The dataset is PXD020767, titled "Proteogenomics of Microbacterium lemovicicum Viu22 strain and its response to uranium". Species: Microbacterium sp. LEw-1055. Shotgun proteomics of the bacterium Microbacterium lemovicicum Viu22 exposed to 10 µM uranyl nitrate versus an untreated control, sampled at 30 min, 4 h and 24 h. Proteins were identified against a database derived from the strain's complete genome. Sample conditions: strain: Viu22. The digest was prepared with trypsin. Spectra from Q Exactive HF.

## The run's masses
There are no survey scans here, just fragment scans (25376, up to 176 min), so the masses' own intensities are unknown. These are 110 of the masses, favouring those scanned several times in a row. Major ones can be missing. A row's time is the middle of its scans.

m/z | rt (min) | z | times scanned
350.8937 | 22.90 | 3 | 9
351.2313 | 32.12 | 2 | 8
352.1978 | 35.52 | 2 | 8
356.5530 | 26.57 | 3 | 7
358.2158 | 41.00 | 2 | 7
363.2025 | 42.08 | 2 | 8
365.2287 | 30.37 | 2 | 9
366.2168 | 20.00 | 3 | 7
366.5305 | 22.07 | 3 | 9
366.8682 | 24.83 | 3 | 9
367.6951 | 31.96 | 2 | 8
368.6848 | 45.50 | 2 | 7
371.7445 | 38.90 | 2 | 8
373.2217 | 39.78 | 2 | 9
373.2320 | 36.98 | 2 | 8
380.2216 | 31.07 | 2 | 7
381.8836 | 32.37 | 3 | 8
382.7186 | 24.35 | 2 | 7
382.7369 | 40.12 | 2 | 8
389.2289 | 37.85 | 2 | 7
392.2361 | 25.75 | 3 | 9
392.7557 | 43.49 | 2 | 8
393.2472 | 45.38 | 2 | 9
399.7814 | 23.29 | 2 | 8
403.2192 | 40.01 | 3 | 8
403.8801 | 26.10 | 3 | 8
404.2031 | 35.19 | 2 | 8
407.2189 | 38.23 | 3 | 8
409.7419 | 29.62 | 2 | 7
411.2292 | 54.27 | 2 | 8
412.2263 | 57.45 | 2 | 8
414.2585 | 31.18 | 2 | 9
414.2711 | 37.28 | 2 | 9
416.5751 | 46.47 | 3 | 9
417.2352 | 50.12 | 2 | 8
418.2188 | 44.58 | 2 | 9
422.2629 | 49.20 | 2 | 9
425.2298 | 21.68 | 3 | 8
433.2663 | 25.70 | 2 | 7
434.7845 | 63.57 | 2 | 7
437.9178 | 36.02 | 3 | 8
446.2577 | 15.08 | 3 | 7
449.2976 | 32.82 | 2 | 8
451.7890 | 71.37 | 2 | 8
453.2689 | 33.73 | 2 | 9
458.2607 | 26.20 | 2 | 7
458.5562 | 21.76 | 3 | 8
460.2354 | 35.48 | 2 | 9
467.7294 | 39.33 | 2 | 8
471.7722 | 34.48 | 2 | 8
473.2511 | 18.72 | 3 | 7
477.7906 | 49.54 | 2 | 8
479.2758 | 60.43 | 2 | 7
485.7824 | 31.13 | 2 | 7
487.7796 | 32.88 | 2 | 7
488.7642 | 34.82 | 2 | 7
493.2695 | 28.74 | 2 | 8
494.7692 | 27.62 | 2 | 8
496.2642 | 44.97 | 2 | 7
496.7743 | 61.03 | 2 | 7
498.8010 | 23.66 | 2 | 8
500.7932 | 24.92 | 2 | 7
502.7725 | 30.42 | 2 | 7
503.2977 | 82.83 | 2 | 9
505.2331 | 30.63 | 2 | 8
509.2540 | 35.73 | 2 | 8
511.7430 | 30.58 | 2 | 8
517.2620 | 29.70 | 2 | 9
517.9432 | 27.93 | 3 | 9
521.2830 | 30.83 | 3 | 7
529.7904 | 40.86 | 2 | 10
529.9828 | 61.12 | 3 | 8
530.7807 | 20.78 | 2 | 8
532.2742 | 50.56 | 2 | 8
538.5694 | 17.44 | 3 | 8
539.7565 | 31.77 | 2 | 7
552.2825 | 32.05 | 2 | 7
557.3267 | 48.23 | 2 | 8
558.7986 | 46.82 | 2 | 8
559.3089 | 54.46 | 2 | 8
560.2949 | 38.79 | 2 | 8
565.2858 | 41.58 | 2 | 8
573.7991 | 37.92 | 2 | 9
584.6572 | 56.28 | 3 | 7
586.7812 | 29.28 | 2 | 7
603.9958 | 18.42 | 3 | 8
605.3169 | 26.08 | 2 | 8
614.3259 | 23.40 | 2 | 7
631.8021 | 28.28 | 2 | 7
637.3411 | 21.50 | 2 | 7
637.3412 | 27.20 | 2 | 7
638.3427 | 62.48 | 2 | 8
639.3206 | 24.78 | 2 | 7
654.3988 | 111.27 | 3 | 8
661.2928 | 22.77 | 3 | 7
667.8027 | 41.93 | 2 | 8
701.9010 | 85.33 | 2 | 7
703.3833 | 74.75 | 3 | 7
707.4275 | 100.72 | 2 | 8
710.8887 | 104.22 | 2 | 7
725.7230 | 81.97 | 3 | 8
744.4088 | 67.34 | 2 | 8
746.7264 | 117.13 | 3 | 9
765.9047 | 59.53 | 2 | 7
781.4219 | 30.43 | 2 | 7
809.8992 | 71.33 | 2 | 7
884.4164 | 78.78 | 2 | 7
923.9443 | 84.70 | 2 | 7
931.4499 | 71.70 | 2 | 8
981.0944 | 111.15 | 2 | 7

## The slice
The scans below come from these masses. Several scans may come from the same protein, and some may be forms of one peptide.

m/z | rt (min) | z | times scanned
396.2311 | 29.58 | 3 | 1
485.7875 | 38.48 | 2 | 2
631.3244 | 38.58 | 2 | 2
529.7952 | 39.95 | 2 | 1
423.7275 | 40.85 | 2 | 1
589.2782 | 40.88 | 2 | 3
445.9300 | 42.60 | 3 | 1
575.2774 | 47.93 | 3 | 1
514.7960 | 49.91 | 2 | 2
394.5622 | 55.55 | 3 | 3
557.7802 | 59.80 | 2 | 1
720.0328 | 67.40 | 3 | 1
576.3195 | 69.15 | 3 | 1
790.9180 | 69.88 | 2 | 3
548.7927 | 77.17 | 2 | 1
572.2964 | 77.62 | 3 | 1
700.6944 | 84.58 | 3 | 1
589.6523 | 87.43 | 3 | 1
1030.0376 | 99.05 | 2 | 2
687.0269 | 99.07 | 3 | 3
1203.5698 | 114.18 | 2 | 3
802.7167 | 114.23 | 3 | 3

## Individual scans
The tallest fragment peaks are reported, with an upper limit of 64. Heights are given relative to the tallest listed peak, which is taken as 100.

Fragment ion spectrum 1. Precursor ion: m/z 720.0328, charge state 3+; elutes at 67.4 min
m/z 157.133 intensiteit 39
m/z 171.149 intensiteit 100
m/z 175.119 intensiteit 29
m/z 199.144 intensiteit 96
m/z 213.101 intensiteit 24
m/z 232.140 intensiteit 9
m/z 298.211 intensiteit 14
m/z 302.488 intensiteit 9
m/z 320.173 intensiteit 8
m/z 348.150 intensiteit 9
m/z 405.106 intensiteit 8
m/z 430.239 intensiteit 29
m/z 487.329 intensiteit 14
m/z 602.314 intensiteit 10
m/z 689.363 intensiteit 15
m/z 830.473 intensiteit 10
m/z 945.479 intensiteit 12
Ion assignments: 487.329 y4, 830.473 y7, 199.144 b2, 298.211 b3, 171.149 a2, 405.106 int C(+57.02)DE
Likeliest peptide: VVVVAC(+57.02)DEAGNVDLDDLRAK
Confidence: about even

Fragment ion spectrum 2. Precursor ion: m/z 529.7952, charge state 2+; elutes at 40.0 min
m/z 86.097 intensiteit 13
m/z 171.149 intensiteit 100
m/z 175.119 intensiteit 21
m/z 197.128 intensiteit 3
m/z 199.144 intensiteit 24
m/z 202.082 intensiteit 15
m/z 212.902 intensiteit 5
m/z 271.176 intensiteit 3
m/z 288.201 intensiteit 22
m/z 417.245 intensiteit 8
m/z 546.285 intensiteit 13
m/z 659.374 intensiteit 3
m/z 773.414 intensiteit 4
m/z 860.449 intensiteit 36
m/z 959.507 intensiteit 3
Ion assignments: 175.119 y1, 288.201 y2, 417.245 y3, 546.285 y4, 659.374 y5, 773.414 y6, 860.449 y7, 959.507 y8, 199.144 b2, 271.176 y2-NH3, 171.149 a2, 202.082 int SN, 86.097 imm. L/I
Likeliest peptide: VVSNIEEIR
Confidence: almost certain
From: Glutamine--fructose-6-phosphate aminotransferase [isomerizing] (glmS_1, A0A4Y3QIX3, Microbacterium testaceum)

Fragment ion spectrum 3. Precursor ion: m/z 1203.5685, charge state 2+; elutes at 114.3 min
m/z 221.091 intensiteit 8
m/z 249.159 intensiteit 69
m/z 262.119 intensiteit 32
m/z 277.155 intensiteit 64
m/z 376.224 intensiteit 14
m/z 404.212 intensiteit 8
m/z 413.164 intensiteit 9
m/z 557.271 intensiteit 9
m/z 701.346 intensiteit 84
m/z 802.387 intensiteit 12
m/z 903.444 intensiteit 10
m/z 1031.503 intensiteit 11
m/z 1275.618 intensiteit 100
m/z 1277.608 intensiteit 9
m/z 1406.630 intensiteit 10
Ion assignments: 404.212 y4, 701.346 y7, 802.387 y8, 903.444 y9, 1031.503 y11, 1275.618 y13, 277.155 b2, 376.224 b3, 249.159 a2, 262.119 int FN, 413.164 int PEAD
Likeliest peptide: YIVFNFDTMPFGATTPEADAAK
Confidence: highly likely

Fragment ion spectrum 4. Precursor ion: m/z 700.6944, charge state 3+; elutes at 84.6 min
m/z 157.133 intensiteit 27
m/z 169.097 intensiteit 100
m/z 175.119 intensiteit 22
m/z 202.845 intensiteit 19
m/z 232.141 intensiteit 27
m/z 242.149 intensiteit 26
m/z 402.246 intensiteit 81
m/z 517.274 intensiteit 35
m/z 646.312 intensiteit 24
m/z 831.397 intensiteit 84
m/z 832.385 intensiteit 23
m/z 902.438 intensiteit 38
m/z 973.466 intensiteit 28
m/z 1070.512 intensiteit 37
Ion assignments: 175.119 y1, 232.141 y2, 402.246 y4, 517.274 y5, 646.312 y6, 831.397 y8, 902.438 y9, 973.466 y10, 1070.512 y11, 242.149 b3, 157.133 a2, 169.097 int AP
Likeliest peptide: LAGFLQSELAPAAGQEDAVGR
Confidence: almost certain

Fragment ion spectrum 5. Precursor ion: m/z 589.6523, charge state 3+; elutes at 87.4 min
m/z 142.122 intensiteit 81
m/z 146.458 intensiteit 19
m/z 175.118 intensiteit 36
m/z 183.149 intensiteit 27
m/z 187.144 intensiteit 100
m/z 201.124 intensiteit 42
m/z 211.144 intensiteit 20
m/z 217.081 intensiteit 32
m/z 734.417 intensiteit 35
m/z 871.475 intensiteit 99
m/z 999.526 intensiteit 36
Ion assignments: 175.118 y1, 734.417 y6, 871.475 y7, 999.526 y8, 187.144 a2, 183.149 int PL-CO, 211.144 int PL, 217.081 int TD
Likeliest peptide: ITDLDPLQHGLIFER
Confidence: highly likely
From: DNA polymerase III subunit alpha (DC432_02430, A0A2T7WYB5, Microbacterium testaceum)

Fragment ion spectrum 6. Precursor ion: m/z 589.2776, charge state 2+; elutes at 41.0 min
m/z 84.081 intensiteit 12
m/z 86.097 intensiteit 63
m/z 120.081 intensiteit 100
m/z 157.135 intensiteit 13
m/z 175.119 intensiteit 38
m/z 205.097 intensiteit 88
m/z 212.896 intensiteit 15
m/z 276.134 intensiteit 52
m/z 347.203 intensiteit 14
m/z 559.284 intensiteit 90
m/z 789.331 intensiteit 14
Ion assignments: 175.119 y1, 347.203 y3, 559.284 y5, 789.331 y7, 205.097 b2, 276.134 b3, 86.097 imm. L/I, 120.081 imm. F
Likeliest peptide: FGAIDDPDTAR
Confidence: almost certain

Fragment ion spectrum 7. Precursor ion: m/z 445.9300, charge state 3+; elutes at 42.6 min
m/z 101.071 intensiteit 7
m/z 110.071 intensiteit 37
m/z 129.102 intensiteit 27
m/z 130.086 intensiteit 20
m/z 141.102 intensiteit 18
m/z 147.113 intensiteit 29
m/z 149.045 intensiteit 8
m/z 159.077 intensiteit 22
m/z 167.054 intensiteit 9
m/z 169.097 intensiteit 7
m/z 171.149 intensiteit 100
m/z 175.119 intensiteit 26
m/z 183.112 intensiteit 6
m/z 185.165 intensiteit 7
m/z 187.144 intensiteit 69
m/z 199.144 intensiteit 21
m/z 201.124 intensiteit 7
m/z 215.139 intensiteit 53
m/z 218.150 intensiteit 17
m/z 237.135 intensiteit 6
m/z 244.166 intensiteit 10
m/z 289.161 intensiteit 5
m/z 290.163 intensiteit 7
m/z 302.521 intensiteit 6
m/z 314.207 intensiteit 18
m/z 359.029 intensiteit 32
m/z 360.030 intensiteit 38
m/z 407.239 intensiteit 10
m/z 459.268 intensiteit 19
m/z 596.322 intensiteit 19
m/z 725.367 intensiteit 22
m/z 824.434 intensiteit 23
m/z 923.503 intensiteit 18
Ion assignments: 175.119 y1, 289.161 y2, 459.268 y4, 596.322 y5, 725.367 y6, 824.434 y7, 923.503 y8, 199.144 b2, 171.149 a2, 183.112 int VT-H2O, 187.144 int TL-CO, 201.124 int VT, 215.139 int TL, 314.207 int VTL, 110.071 imm. H
Likeliest peptide: VVTLVVEHAVNR
Confidence: almost certain
From: AAA family ATPase (DC432_05795, A0A2T7WNH3, Microbacterium testaceum)

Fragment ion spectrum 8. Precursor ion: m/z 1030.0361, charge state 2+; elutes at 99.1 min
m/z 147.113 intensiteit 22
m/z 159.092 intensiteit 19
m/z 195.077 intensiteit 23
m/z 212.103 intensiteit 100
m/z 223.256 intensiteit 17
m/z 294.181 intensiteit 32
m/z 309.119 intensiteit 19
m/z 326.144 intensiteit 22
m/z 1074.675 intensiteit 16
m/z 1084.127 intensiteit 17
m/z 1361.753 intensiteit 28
Ion assignments: 147.113 y1, 294.181 y2, 1074.675 y9, 1361.753 y12, 212.103 b2, 326.144 b3, 195.077 b2-NH3, 309.119 b3-NH3, 159.092 imm. W
Likeliest peptide: NPNWWGETPKLETVLFK
Confidence: highly likely

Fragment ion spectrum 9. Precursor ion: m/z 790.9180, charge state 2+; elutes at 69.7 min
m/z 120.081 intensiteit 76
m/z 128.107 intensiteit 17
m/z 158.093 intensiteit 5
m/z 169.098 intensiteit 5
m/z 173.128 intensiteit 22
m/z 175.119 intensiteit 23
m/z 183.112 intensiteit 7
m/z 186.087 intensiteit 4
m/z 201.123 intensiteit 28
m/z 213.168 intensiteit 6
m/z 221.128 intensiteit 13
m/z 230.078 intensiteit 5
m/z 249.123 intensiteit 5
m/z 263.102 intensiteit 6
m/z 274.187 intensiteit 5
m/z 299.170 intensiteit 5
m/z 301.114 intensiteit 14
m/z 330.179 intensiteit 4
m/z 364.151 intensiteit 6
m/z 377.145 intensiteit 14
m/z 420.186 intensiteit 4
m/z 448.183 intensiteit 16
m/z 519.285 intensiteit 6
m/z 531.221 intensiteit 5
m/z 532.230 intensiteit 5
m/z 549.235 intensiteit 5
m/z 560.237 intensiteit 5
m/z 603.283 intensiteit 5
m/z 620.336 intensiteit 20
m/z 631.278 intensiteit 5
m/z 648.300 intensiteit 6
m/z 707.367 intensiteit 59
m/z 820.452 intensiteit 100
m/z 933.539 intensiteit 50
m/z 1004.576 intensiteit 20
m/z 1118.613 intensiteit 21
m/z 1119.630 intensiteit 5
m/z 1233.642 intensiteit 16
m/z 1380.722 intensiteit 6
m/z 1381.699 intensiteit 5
Ion assignments: 175.119 y1, 274.187 y2, 519.285 y5, 620.336 y6, 707.367 y7, 820.452 y8, 933.539 y9, 1004.576 y10, 1118.613 y11, 1233.642 y12, 1380.722 y13, 201.123 b2, 648.300 b6, 158.093 y1-NH3, 183.112 b2-H2O, 330.179 b3-H2O, 560.237 b5-NH3, 631.278 b6-NH3, 173.128 a2, 186.087 int NA, 221.128 int TF-CO, 230.078 int DN, 249.123 int TF, 263.102 int FD, 299.170 int NAI, 301.114 int DNA, 364.151 int TFD, 377.145 int FDN, 448.183 int FDNA, 120.081 imm. F
Likeliest peptide: VTFDNAIISTGSTVR
Confidence: almost certain

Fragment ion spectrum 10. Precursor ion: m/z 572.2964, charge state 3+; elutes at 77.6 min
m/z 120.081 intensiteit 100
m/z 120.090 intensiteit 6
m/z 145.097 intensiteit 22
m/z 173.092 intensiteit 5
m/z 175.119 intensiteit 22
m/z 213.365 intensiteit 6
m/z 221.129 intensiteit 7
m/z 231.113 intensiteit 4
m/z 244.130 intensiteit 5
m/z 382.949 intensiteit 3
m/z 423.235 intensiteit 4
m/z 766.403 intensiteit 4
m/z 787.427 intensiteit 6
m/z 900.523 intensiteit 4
Ion assignments: 175.119 y1, 423.235 y3, 766.403 y6, 173.092 b2, 145.097 a2, 120.081 imm. F
Likeliest peptide: ATFGTLSDRLTETFR
Confidence: highly likely
From: Signal recognition particle protein (ffh, A0AAD3ZZP9, Microbacterium maritypicum)

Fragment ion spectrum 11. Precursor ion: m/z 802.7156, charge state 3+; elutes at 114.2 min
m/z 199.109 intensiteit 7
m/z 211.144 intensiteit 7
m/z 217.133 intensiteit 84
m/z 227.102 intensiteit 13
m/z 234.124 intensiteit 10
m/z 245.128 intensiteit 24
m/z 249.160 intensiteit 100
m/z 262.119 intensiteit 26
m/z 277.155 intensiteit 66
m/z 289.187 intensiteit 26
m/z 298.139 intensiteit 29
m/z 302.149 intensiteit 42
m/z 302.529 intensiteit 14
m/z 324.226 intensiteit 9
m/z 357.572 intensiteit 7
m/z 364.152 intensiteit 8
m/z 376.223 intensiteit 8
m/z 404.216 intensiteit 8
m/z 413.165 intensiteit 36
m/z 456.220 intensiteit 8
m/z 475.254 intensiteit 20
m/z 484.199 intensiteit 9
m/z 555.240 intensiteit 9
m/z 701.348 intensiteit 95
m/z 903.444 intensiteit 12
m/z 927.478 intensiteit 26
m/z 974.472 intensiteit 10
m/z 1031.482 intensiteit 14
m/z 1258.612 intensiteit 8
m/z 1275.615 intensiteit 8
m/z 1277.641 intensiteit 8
The same neutral mass as scan 3, in a different charge state and at about the same time. Shared peaks include that scan's b2, b3, y4, y7, y9, y11 and y13.
Ion assignments: 289.187 y3, 404.216 y4, 475.254 y5, 701.348 y7, 903.444 y9, 974.472 y10, 1031.482 y11, 1275.615 y13, 277.155 b2, 376.223 b3, 1258.612 y13-NH3, 249.160 a2, 199.109 int TP, 217.133 int PF-CO, 227.102 int PE, 234.124 int FN-CO, 245.128 int PF, 262.119 int FN, 298.139 int PEA, 302.149 int PFG, 364.152 int FDT, 413.165 int PEAD, 555.240 int PEADAA
Likeliest peptide: YIVFNFDTMPFGATTPEADAAK
Confidence: highly likely

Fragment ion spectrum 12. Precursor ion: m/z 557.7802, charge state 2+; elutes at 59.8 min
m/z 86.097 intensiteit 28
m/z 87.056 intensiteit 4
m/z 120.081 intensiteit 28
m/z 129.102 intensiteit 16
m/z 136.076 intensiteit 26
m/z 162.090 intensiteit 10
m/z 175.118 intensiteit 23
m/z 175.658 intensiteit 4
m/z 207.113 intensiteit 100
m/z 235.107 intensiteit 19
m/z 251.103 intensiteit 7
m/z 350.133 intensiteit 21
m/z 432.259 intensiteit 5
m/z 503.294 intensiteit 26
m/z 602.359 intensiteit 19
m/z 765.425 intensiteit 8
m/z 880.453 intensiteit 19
Ion assignments: 175.118 y1, 432.259 y4, 503.294 y5, 602.359 y6, 765.425 y7, 880.453 y8, 235.107 b2, 350.133 b3, 207.113 a2, 86.097 imm. L/I, 120.081 imm. F, 136.076 imm. Y
Likeliest peptide: SFDYVAGSLR
Confidence: almost certain

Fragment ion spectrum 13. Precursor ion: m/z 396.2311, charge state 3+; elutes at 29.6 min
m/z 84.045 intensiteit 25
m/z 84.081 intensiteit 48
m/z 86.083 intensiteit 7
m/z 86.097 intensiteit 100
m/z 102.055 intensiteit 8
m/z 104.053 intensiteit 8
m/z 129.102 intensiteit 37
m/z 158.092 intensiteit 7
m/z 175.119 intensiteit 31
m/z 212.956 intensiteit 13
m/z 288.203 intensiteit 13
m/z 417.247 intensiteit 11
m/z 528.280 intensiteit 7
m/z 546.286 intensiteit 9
Relative to scan 2, the neutral mass is about 128.10 Da heavier. Recurring here: scan 2's y1, y2, y3 and y4.
Ion assignments: 175.119 y1, 288.203 y2, 417.247 y3, 546.286 y4, 158.092 y1-NH3, 528.280 y4-H2O, 84.045 imm. E-H2O, 84.081 imm. K-NH3, 86.097 imm. L/I, 102.055 imm. E
Likeliest peptide: KVVSNIEEIR
Confidence: highly likely
From: Glutamine--fructose-6-phosphate aminotransferase [isomerizing] (glmS_1, A0A4Y3QIX3, Microbacterium testaceum)

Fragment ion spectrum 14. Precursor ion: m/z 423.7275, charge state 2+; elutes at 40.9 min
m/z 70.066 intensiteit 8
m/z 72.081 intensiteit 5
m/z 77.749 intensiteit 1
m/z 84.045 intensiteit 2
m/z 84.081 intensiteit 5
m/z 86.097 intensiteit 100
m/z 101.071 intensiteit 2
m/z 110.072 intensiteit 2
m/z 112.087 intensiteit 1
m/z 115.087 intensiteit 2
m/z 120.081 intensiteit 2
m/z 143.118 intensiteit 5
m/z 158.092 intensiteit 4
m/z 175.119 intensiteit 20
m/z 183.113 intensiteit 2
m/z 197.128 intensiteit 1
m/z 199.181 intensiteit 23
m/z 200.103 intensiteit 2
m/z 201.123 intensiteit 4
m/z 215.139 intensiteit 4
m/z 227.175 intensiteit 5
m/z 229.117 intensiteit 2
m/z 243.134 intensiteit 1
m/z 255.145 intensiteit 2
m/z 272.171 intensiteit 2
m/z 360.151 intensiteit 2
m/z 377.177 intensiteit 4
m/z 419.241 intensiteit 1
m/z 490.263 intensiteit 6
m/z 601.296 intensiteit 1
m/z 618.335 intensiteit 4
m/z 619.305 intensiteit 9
Ion assignments: 175.119 y1, 272.171 y2, 419.241 y3, 618.335 y5, 229.117 b2, 158.092 y1-NH3, 255.145 y2-NH3, 201.123 a2, 200.103 int AQ, 70.066 imm. P, 84.045 imm. Q-NH3, 86.097 imm. L/I, 101.071 imm. Q, 112.087 imm. R-NH3, 120.081 imm. F
Likeliest peptide: LDAQFPR
Confidence: highly likely

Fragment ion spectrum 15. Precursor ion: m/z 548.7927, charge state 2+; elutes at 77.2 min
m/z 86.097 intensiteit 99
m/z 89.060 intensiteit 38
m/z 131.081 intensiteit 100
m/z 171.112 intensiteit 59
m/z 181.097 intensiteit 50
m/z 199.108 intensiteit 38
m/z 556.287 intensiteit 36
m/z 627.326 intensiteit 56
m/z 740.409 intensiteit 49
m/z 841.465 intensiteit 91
Ion assignments: 556.287 y4, 627.326 y5, 740.409 y6, 841.465 y7, 131.081 a2, 171.112 int PT-CO, 181.097 int PT-H2O, 199.108 int PT, 86.097 imm. L/I
Likeliest peptide: SAPTLAFFSR
Confidence: highly likely

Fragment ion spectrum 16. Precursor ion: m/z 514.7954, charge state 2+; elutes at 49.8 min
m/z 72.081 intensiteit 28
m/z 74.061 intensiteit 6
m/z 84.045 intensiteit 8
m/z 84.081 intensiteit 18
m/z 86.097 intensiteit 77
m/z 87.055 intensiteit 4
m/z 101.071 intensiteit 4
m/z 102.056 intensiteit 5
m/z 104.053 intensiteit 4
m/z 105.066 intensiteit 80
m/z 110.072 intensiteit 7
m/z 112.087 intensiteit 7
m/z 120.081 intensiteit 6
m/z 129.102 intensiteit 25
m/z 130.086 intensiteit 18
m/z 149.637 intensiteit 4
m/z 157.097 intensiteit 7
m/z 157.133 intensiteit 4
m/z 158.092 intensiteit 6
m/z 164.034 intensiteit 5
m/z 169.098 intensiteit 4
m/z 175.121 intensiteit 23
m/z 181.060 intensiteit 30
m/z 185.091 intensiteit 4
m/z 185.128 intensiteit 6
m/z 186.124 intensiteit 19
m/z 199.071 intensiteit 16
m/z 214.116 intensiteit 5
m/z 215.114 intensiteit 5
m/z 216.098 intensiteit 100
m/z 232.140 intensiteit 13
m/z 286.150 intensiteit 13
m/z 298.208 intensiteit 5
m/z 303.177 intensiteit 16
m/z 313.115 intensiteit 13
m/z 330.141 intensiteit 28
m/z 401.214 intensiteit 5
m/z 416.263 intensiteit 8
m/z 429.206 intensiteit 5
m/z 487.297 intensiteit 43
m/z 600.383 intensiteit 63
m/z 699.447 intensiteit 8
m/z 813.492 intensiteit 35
Ion assignments: 175.121 y1, 232.140 y2, 303.177 y3, 416.263 y4, 487.297 y5, 600.383 y6, 699.447 y7, 813.492 y8, 216.098 b2, 330.141 b3, 429.206 b4, 158.092 y1-NH3, 215.114 y2-NH3, 286.150 y3-NH3, 199.071 b2-NH3, 313.115 b3-NH3, 401.214 a4, 157.133 int LA-CO, 185.128 int LA, 186.124 int NV-CO, 214.116 int NV, 72.081 imm. V, 84.045 imm. Q-NH3, 86.097 imm. L/I, 87.055 imm. N, 101.071 imm. Q, 112.087 imm. R-NH3
Likeliest peptide: SQNVLALAGR
Confidence: almost certain

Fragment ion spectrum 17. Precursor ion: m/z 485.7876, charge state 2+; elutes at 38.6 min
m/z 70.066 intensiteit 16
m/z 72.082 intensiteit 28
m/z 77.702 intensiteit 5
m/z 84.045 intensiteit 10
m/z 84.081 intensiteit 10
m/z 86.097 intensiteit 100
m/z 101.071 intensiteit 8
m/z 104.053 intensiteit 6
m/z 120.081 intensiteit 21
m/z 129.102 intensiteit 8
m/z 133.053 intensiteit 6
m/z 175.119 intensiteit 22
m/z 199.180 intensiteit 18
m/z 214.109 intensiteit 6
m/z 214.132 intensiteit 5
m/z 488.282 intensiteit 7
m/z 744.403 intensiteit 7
Ion assignments: 175.119 y1, 488.282 y4, 744.403 y6, 199.180 a2, 84.045 imm. E-H2O, 86.097 imm. L/I, 101.071 imm. Q
Likeliest peptide: LLQQALER
Confidence: highly likely
From: Amylosucrase (RSA3_14030, A0A147F4P1, Microbacterium testaceum)

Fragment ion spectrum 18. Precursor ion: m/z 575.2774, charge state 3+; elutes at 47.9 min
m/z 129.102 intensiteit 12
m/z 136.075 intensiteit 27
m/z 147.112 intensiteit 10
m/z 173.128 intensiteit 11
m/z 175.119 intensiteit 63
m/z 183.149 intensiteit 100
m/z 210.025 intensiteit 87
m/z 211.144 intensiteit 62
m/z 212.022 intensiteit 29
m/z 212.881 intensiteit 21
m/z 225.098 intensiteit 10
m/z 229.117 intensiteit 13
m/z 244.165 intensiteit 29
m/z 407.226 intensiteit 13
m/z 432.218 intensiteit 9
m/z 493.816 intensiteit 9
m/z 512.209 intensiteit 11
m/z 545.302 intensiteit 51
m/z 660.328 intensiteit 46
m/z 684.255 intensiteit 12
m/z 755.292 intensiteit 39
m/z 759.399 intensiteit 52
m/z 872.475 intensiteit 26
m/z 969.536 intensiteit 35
Ion assignments: 175.119 y1, 432.218 y3, 545.302 y4, 660.328 y5, 759.399 y6, 872.475 y7, 969.536 y8, 225.098 b2, 512.209 b5, 684.255 b7, 755.292 b8, 183.149 int PL-CO, 211.144 int PL, 229.117 int DL
Likeliest peptide: HSTDADGAPLVDLQER
Confidence: almost certain

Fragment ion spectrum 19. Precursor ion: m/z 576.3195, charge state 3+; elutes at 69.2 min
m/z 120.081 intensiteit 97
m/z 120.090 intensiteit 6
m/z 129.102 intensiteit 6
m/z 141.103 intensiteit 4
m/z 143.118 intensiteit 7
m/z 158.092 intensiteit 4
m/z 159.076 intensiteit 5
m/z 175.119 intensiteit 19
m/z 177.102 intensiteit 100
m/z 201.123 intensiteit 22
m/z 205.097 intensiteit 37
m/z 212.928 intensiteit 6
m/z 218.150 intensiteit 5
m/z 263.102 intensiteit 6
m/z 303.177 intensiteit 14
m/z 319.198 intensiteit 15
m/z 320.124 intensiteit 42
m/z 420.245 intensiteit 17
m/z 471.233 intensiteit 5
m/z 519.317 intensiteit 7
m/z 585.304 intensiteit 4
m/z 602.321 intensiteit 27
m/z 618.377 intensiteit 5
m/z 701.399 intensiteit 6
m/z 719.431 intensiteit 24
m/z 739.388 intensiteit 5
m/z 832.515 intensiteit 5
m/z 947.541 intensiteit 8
Ion assignments: nothing assigned
Likeliest peptide: no peptide assigned
A peptide near this m/z would explain some peaks: GFDITVVTTAK, charge 2, m/z 576.32; its peaks: 205.097 b2, 218.150 y2, 319.198 y3, 320.124 b3, 420.245 y4, 519.317 y5, 719.431 y7, 832.515 y8, 947.541 y9

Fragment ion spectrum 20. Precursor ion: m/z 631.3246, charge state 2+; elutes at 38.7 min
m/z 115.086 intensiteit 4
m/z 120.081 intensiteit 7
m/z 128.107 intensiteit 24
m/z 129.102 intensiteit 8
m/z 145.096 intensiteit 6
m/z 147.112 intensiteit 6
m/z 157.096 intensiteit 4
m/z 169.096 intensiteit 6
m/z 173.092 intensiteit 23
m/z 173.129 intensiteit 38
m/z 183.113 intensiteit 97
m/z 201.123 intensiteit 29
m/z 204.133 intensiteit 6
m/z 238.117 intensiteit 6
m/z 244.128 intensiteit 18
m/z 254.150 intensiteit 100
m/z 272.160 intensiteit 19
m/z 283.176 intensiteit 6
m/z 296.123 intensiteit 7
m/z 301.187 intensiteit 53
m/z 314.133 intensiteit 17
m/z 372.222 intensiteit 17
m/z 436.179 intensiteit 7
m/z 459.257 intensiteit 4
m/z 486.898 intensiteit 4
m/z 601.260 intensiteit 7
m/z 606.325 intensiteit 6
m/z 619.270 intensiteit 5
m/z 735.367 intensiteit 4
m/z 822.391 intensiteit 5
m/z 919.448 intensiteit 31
Ion assignments: 147.112 y1, 204.133 y2, 301.187 y3, 372.222 y4, 459.257 y5, 606.325 y6, 735.367 y7, 822.391 y8, 919.448 y9, 201.123 b2, 272.160 b3, 129.102 y1-H2O, 283.176 y3-H2O, 183.113 b2-H2O, 254.150 b3-H2O, 173.129 a2, 145.096 int TA-CO, 169.096 int AP, 173.092 int TA, 244.128 int TAA, 296.123 int PSE-H2O, 314.133 int PSE, 619.270 int PSEFSA, 120.081 imm. F
Likeliest peptide: VTAAPSEFSAPGK
Confidence: almost certain

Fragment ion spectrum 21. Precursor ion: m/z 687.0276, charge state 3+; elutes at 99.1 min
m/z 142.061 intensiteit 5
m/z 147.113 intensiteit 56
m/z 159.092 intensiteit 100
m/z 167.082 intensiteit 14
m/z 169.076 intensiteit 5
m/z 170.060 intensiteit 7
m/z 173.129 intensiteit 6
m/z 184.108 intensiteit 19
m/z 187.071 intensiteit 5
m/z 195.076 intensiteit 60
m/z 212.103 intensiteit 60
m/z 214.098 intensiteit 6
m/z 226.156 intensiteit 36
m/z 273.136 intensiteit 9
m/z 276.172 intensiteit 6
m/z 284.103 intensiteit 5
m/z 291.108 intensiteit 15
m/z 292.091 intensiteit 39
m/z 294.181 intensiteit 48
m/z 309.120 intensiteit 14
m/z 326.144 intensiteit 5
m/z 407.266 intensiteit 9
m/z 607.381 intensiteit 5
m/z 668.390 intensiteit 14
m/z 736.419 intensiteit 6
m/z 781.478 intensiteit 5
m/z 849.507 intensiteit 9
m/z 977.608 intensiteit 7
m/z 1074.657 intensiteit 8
Same neutral mass as scan 8, at another charge and at about the same time. The peaks in common include that scan's b2, b3, y1, y2 and y9.
Ion assignments: 147.113 y1, 294.181 y2, 407.266 y3, 607.381 y5, 736.419 y6, 849.507 y7, 977.608 y8, 1074.657 y9, 212.103 b2, 326.144 b3, 276.172 y2-H2O, 195.076 b2-NH3, 309.120 b3-NH3, 184.108 a2, 187.071 int GE, 226.156 int PK, 159.092 imm. W
Likeliest peptide: NPNWWGETPKLETVLFK
Confidence: almost certain

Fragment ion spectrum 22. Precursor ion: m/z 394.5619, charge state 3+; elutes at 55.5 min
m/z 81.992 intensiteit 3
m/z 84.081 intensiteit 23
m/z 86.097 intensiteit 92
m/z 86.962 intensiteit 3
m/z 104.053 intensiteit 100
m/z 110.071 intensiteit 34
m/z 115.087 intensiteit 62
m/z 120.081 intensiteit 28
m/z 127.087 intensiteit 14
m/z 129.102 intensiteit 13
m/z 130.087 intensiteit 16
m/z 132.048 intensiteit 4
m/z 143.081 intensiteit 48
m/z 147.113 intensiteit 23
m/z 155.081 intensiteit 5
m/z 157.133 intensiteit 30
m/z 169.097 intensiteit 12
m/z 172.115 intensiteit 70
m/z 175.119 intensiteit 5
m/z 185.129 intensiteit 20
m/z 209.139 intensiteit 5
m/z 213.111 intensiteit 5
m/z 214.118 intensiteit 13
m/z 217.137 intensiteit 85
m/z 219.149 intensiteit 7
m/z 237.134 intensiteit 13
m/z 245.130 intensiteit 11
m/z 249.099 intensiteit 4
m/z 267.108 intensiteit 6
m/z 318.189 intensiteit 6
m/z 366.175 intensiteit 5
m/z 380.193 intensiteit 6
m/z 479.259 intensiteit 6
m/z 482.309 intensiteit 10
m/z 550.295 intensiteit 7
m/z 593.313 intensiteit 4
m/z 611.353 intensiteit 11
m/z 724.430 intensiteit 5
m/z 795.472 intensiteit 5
Ion assignments: 147.113 y1, 482.309 y4, 611.353 y5, 724.430 y6, 795.472 y7, 245.130 b2, 129.102 y1-H2O, 130.087 y1-NH3, 217.137 a2, 115.087 int AA-CO, 143.081 int AA, 157.133 int LA-CO, 185.129 int LA, 209.139 int HV-CO, 214.118 int AAA, 237.134 int HV, 249.099 int EH-H2O, 267.108 int EH, 366.175 int EHV, 380.193 int LEH, 479.259 int LEHV, 84.081 imm. K-NH3, 86.097 imm. L/I, 104.053 imm. M, 110.071 imm. H
Likeliest peptide: MLAAALEHVVK
Confidence: almost certain

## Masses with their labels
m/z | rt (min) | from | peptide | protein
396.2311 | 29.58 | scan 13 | KVVSNIEEIR | Glutamine--fructose-6-phosphate aminotransferase [isomerizing] (A0A4Y3QIX3)
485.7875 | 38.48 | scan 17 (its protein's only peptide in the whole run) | LLQQALER | Amylosucrase (A0A147F4P1) (rests on one peptide)
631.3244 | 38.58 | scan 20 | VTAAPSEFSAPGK | -
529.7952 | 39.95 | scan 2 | VVSNIEEIR | Glutamine--fructose-6-phosphate aminotransferase [isomerizing] (A0A4Y3QIX3)
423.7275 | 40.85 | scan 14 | LDAQFPR | -
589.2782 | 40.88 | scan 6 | FGAIDDPDTAR | -
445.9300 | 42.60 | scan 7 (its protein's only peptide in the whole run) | VVTLVVEHAVNR | AAA family ATPase (A0A2T7WNH3) (rests on one peptide)
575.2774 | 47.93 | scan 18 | HSTDADGAPLVDLQER | -
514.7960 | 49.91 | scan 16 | SQNVLALAGR | -
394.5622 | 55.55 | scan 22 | MLAAALEHVVK | -
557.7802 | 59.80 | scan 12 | SFDYVAGSLR | -
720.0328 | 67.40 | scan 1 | VVVVAC(+57.02)DEAGNVDLDDLRAK (uncertain) | -
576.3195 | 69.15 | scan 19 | unknown | -
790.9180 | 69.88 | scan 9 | VTFDNAIISTGSTVR | -
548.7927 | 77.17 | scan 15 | SAPTLAFFSR | -
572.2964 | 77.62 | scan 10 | ATFGTLSDRLTETFR | ffh
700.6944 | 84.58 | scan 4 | LAGFLQSELAPAAGQEDAVGR | -
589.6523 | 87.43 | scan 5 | ITDLDPLQHGLIFER | DNA polymerase III subunit alpha (A0A2T7WYB5)
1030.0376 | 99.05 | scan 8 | NPNWWGETPKLETVLFK | -
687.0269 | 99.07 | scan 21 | NPNWWGETPKLETVLFK | -
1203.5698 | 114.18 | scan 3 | YIVFNFDTMPFGATTPEADAAK | -
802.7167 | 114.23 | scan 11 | YIVFNFDTMPFGATTPEADAAK | -

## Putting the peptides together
- Scans 2 and 13: 2 peptides of Glutamine--fructose-6-phosphate aminotransferase [isomerizing] (glmS_1, A0A4Y3QIX3, Microbacterium testaceum). These scans cover residues 536-545 of its 616 residues.